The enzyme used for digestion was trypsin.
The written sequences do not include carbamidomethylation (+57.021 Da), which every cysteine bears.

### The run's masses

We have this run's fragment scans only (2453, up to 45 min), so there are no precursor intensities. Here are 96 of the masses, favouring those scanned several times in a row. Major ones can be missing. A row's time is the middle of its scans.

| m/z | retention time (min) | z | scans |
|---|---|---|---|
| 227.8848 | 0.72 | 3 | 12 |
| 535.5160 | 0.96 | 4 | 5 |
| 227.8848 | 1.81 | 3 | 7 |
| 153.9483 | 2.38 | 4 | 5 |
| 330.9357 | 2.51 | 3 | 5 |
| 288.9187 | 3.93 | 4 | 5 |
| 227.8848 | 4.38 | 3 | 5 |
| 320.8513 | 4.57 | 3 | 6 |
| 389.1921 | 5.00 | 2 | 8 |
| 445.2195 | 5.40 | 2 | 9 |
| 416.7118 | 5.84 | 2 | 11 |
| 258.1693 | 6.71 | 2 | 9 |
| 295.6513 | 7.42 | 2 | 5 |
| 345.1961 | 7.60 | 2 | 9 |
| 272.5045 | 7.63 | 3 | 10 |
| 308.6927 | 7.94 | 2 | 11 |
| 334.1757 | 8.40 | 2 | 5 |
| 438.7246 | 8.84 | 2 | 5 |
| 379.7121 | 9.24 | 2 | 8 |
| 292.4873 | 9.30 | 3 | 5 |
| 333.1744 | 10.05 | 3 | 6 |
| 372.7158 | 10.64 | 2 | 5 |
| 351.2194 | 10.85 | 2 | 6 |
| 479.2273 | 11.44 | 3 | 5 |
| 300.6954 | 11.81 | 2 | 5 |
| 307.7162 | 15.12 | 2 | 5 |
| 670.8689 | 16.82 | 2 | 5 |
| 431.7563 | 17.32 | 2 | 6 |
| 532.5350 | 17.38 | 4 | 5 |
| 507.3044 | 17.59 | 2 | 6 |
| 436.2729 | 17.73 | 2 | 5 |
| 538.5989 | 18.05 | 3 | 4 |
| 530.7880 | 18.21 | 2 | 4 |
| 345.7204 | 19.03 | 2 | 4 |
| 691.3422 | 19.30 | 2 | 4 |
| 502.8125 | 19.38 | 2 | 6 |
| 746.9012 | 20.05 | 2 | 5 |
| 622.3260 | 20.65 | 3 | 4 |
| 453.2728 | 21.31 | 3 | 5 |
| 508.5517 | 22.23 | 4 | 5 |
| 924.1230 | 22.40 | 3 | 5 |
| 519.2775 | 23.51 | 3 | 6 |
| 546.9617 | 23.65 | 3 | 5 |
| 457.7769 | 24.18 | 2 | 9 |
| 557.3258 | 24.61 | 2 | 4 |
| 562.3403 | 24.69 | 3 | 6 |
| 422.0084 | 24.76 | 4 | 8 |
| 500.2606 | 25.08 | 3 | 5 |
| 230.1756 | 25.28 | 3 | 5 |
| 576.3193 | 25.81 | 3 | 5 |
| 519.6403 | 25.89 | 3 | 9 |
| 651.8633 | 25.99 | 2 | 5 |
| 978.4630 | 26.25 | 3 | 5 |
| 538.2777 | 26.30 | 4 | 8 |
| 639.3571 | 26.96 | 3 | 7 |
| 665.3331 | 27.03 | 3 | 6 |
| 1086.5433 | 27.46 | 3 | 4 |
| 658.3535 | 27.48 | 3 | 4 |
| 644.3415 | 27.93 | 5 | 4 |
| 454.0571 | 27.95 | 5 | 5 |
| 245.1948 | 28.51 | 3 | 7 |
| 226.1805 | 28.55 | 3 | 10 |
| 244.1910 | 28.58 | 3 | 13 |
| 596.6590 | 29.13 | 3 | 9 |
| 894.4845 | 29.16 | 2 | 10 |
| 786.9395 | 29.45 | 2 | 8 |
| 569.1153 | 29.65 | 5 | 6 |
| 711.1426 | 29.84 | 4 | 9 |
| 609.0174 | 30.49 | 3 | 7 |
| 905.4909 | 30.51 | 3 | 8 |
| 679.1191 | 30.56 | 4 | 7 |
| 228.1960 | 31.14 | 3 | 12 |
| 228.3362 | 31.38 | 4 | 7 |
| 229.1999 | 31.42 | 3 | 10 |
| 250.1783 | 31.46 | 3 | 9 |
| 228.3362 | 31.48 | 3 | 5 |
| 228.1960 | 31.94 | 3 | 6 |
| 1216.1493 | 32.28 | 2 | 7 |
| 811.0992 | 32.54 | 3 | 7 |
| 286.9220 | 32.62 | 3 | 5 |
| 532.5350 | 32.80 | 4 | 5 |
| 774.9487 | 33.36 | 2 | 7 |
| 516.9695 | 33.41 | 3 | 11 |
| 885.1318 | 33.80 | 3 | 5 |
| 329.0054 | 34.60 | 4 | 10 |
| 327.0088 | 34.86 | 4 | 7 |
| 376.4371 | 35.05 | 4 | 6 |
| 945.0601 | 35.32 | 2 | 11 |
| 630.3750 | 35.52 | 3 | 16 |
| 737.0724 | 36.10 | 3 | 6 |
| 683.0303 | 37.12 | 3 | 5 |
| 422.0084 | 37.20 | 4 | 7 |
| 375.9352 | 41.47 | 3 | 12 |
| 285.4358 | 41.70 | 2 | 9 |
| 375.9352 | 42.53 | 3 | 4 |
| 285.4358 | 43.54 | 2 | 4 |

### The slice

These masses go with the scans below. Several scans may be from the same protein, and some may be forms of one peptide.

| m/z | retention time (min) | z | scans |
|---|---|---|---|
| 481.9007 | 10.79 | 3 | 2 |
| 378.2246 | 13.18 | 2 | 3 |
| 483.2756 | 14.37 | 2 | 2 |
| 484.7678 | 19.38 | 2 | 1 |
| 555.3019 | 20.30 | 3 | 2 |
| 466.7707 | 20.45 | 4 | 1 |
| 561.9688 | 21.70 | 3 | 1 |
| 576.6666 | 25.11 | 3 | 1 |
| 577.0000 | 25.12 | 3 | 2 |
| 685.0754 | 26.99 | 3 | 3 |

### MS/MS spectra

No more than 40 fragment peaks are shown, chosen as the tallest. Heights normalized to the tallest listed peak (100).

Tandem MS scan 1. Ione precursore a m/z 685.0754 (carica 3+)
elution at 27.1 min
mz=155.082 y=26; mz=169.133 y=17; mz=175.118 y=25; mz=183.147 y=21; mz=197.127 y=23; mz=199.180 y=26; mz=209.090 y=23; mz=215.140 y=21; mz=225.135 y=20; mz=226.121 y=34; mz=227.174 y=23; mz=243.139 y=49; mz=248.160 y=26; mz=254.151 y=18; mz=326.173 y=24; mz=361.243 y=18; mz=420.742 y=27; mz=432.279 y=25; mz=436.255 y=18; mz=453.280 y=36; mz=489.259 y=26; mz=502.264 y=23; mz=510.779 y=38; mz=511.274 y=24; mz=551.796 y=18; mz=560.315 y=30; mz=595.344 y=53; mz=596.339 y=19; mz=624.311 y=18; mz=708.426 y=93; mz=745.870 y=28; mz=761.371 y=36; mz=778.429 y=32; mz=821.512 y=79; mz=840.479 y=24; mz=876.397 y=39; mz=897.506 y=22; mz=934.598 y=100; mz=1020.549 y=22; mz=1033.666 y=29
ID: NKPLPVENQVLIIYALTK
ID confidence: very high
Identified fragments:
internal-PV-CO	169.13
internal-PV	197.13
internal-LI-CO	199.18
internal-LT	215.14
b2-H2O	225.14
b2-NH3	226.12
internal-LI	227.17
y2	248.16
internal-PVE	326.17
y3	361.24
y4	432.28
b4-NH3	436.26
b4	453.28
b9-NH3^2+	502.26
b9^2+	510.78
b10-NH3^2+	551.80
b10^2+	560.32
y5	595.34
y6	708.43
y7	821.51
y8	934.60
b9	1020.55
y9	1033.67

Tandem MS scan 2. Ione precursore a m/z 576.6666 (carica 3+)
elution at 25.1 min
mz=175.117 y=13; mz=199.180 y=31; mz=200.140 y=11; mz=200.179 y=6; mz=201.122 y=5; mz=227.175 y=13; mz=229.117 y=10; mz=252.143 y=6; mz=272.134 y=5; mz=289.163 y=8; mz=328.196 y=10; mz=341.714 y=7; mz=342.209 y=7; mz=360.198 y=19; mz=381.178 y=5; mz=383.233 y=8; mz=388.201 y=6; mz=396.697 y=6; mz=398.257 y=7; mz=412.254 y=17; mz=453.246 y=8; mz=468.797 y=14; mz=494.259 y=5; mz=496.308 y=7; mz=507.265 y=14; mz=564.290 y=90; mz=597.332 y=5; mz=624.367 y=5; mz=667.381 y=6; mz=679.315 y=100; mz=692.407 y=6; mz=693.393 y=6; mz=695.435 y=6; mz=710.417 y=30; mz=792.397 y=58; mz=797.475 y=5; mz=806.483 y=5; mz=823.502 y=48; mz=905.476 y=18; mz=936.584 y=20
ID: AKQPTALIILDGFANR
ID confidence: very high
Identified fragments:
y1	175.12
internal-LI-CO	199.18
b2	200.14
internal-LD-CO	201.12
internal-LI	227.18
internal-LD	229.12
y2-NH3	272.13
y2	289.16
b3	328.20
y3	360.20
y7^2+	396.70
b8^2+	412.25
y8^2+	453.25
b9^2+	468.80
internal-PTALI	496.31
y4	507.27
y5	564.29
b6	597.33
y6	679.32
b7-H2O	692.41
b7-NH3	693.39
b7	710.42
y7	792.40
b8-NH3	806.48
b8	823.50
y8	905.48
b9	936.58

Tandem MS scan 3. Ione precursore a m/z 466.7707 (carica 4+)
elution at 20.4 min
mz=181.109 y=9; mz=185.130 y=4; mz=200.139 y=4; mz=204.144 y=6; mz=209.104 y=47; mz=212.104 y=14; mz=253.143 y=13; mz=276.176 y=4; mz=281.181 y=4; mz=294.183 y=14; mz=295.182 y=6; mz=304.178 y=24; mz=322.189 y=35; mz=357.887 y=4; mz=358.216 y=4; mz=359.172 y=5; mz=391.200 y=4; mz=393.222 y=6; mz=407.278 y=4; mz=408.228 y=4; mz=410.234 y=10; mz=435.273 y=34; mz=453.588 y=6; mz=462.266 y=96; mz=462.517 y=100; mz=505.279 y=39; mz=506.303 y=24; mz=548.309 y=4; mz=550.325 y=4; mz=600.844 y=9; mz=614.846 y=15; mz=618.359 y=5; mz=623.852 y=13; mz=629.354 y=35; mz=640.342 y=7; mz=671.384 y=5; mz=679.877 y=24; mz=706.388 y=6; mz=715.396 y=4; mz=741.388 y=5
ID: HAIIATGSRPIEIPNFK
ID confidence: high
Identified fragments:
a2	181.11
internal-AI	185.13
b2	209.10
internal-PN	212.10
y4^2+	253.14
y2	294.18
b3	322.19
internal-PNF	359.17
y3-NH3	391.20
a4	407.28
y3	408.23
b4	435.27
y12^3+	453.59
precursor-H2O^4+	462.27
precursor-NH3^4+	462.52
y4	505.28
b11-H2O^2+	550.33
y10^2+	600.84
b12-H2O^2+	614.85
y5	618.36
b12^2+	623.85
y11^2+	629.35
b13-H2O^2+	671.38
y12^2+	679.88
y13-H2O^2+	706.39
y13^2+	715.40

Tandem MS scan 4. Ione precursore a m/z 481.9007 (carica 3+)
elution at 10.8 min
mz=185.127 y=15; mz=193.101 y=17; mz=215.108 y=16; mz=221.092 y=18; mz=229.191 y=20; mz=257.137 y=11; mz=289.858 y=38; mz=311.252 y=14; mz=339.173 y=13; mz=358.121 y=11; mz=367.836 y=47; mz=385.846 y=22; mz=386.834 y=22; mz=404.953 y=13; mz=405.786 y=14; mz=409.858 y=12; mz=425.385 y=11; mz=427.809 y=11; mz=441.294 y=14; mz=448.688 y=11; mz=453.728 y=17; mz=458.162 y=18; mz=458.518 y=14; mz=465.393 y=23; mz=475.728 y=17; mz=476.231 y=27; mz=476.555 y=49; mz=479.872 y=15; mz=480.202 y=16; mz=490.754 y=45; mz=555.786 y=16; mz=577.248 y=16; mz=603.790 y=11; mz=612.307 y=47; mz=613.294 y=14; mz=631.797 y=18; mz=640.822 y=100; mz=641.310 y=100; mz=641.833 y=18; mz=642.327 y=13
ID: YGNEASRYPTGTK
ID confidence: high
Identified fragments:
a2	193.10
b2	221.09
precursor-NH3^3+	476.23
y9^2+	490.75
y11-NH3^2+	603.79
y11^2+	612.31
y12^2+	640.82

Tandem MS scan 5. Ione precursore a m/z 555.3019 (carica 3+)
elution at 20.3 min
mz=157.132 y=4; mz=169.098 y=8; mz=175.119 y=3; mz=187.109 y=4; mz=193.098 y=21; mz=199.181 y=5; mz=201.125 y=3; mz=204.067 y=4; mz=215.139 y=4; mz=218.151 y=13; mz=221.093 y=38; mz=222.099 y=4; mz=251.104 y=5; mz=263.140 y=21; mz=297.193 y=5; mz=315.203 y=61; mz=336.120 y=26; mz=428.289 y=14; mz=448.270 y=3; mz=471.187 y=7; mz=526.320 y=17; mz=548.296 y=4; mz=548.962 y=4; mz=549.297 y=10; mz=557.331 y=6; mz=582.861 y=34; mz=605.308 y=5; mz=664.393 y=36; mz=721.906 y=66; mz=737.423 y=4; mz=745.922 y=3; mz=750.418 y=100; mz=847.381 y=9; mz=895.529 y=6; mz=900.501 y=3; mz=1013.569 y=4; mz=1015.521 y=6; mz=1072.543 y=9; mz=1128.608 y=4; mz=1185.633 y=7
ID: YGDYIRPGALELPAK picked at isotope +1
ID confidence: very high
Identified fragments:
internal-PA	169.10
a2	193.10
y2-NH3	201.13
y2	218.15
b2	221.09
y3-H2O	297.19
y3	315.20
b3	336.12
y4	428.29
y9^2+	448.27
y10^2+	526.32
precursor-H2O^3+	548.96
precursor-NH3^3+	549.30
y5	557.33
y11^2+	582.86
y12^2+	664.39
y13^2+	721.91
y14^2+	750.42
y9	895.53

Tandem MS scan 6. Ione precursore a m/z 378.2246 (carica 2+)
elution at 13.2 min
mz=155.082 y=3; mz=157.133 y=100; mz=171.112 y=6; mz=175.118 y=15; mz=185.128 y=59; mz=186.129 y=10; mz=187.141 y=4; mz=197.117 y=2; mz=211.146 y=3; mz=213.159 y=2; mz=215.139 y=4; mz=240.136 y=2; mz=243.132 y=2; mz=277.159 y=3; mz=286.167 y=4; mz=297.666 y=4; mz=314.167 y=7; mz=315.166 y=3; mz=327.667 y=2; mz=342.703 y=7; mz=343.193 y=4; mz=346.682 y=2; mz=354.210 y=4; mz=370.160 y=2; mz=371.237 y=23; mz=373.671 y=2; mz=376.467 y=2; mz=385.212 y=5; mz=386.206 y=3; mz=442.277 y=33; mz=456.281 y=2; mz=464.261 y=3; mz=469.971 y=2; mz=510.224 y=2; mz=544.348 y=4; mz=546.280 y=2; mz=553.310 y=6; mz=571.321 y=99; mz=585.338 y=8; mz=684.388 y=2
ID: ALEAPVR
ID confidence: high
Identified fragments:
a2	157.13
y1	175.12
b2	185.13
internal-LE-CO	215.14
internal-LE	243.13
y5-H2O^2+	277.16
y5^2+	286.17
b3	314.17
y6^2+	342.70
y3-NH3	354.21
y3	371.24
b4	385.21
y4	442.28
y5-H2O	553.31
y5	571.32

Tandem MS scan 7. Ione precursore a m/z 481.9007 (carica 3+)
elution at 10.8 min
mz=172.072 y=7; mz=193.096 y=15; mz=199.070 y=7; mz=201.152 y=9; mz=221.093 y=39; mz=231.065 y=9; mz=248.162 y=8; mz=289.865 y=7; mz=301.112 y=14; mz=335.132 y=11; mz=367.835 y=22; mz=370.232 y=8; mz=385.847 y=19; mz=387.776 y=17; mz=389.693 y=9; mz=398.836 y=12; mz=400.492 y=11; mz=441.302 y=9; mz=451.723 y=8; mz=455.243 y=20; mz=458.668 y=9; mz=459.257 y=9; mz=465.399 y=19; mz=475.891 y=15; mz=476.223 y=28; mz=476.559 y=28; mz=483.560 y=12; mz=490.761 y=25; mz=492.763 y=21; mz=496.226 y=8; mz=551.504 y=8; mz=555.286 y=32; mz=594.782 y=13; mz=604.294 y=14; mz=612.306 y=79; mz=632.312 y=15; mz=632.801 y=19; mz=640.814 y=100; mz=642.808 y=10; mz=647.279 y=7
Same precursor as scan 4 and at about the same time. The peaks in common include scan 4's b2, y9^2+, y11^2+ and y12^2+.
ID: YGNEASRYPTGTK
ID confidence: very high
Identified fragments:
internal-GN	172.07
a2	193.10
b2	221.09
y2	248.16
b3	335.13
y8^2+	455.24
precursor-H2O^3+	475.89
precursor-NH3^3+	476.22
precursor-NH3^3+ isotope	476.56
y9^2+	490.76
y10^2+	555.29
y11^2+	612.31
y12-NH3^2+	632.31
y12^2+	640.81

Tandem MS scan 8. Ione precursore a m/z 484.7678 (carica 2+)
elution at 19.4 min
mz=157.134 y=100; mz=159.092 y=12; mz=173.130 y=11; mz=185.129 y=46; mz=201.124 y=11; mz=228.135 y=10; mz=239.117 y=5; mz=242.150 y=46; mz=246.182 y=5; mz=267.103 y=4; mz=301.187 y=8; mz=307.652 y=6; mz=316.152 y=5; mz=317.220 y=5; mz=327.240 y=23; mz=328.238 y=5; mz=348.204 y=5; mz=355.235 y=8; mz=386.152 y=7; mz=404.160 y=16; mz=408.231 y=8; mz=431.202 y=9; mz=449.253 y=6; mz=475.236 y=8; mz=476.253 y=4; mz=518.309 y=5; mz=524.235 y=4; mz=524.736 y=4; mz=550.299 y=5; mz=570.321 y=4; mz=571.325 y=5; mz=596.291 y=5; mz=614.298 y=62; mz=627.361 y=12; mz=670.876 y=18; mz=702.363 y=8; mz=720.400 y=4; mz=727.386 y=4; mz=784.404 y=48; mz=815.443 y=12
ID: ALGLPIHTM[+15.9949]
ID confidence: very high
Identified fragments:
a2	157.13
b2	185.13
internal-HT	239.12
b3	242.15
y2	267.10
y5^2+	307.65
a4	327.24
internal-PIH	348.20
b4	355.24
y3-H2O	386.15
y3	404.16
y8^2+	449.25
precursor-NH3^2+	476.25
y5-CH4SO	550.30
y5-H2O	596.29
y5	614.30
y6	727.39
y7	784.40

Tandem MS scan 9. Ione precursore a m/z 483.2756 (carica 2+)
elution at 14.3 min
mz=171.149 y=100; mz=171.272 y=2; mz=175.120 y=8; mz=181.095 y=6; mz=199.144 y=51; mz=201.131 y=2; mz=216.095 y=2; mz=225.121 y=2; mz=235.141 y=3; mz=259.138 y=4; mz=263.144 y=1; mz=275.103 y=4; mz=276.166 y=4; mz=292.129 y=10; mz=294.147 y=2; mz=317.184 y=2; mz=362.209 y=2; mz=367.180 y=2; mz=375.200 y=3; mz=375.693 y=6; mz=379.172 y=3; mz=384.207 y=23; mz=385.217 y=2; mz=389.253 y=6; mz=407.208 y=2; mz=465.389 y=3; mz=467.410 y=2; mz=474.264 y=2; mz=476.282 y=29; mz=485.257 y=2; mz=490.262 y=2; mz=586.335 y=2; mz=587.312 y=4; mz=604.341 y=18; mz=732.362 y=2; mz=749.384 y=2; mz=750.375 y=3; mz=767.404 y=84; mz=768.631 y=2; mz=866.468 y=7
ID: VVYQSLTR
ID confidence: very high
Identified fragments:
a2	171.15
y1	175.12
b2	199.14
y2-NH3	259.14
y2	276.17
internal-YQ	292.13
b3	362.21
y6-H2O^2+	375.20
y6-NH3^2+	375.69
y6^2+	384.21
y3	389.25
precursor-H2O^2+	474.26
y4	476.28
b4	490.26
y5-H2O	586.34
y5-NH3	587.31
y5	604.34
y6-H2O	749.38
y6-NH3	750.38
y6	767.40
y7	866.47

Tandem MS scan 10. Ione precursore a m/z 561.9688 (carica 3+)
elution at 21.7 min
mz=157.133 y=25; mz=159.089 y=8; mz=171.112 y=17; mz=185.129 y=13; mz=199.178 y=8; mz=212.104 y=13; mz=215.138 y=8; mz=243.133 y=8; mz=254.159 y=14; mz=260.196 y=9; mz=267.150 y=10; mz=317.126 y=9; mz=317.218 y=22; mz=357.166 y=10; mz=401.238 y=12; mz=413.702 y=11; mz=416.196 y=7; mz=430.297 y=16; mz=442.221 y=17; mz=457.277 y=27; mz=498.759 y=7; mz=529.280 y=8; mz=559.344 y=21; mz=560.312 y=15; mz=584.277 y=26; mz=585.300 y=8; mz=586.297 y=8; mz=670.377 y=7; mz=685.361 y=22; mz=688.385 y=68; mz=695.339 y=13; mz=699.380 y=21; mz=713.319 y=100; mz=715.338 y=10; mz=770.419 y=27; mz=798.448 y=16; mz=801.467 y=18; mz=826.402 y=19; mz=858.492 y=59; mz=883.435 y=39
ID: RPNTDELGLEELGLK
ID confidence: very high
Identified fragments:
internal-LG	171.11
internal-PN	212.10
internal-EL-CO	215.14
internal-EL	243.13
b2	254.16
y2	260.20
y3	317.22
b6^2+	357.17
y7^2+	401.24
b7^2+	413.70
y4	430.30
b8^2+	442.22
b9^2+	498.76
y5	559.34
b5	584.28
y6-H2O	670.38
y6	688.39
b6	713.32
y7	801.47
b7	826.40
y8	858.49
b8	883.44

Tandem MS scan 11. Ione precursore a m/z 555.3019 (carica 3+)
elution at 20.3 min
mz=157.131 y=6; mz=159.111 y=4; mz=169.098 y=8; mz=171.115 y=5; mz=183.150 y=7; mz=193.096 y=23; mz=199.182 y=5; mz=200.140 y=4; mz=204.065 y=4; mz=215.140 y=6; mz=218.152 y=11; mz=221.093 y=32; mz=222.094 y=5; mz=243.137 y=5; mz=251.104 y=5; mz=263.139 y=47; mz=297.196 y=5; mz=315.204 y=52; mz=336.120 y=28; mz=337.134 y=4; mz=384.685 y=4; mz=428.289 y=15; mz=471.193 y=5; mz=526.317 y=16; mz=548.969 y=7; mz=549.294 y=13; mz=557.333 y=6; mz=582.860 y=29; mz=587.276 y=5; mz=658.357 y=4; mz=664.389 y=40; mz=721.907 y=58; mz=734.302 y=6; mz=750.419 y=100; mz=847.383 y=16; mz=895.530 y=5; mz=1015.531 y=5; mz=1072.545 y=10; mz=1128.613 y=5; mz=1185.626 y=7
ID: YGDYIRPGALELPAK picked at isotope +1
ID confidence: very high
Identified fragments:
internal-PA	169.10
a2	193.10
y2-H2O	200.14
internal-LE-CO	215.14
y2	218.15
b2	221.09
b2 isotope	222.09
internal-LE	243.14
y3-H2O	297.20
y3	315.20
b3	336.12
b6^2+	384.69
y4	428.29
y10^2+	526.32
precursor-H2O^3+	548.97
precursor-NH3^3+	549.29
y5	557.33
y11^2+	582.86
y12^2+	664.39
y13^2+	721.91
y14^2+	750.42
y9	895.53

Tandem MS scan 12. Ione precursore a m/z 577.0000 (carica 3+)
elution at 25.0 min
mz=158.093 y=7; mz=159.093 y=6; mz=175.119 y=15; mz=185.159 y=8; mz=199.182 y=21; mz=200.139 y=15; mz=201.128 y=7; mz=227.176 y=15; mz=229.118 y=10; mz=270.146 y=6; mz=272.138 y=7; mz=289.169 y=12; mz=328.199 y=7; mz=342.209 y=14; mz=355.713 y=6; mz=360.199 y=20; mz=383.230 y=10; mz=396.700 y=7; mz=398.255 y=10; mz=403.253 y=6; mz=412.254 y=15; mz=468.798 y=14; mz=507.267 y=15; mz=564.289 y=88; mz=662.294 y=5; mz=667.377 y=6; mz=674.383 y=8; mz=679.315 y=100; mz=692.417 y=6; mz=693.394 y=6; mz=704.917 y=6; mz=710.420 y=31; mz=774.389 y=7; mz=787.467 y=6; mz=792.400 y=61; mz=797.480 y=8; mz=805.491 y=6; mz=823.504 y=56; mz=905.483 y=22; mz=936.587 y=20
ID: AKQPTALIILDGFANR picked at isotope +1
ID confidence: very high
Identified fragments:
y1-NH3	158.09
y1	175.12
internal-LI-CO	199.18
b2	200.14
internal-LI	227.18
internal-LD	229.12
internal-PTA	270.15
y2-NH3	272.14
b3	328.20
b7^2+	355.71
y3	360.20
internal-PTAL	383.23
y7^2+	396.70
b8-H2O^2+	403.25
b8^2+	412.25
b9^2+	468.80
y4	507.27
y5	564.29
y6-NH3	662.29
y6	679.32
b7-NH3	693.39
b7	710.42
y7-H2O	774.39
y7	792.40
b8-H2O	805.49
b8	823.50
y8	905.48
b9	936.59

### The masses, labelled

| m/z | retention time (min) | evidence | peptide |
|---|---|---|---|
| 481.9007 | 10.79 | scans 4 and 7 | YGNEASRYPTGTK |
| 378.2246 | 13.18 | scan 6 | ALEAPVR |
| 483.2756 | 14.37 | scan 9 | VVYQSLTR |
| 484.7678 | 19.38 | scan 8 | ALGLPIHTM[+15.9949] |
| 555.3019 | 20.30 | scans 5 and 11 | YGDYIRPGALELPAK picked at isotope +1 |
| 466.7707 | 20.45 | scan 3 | HAIIATGSRPIEIPNFK |
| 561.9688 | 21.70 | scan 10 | RPNTDELGLEELGLK |
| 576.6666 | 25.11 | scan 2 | AKQPTALIILDGFANR |
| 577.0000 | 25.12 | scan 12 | AKQPTALIILDGFANR picked at isotope +1 |
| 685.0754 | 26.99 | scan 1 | NKPLPVENQVLIIYALTK |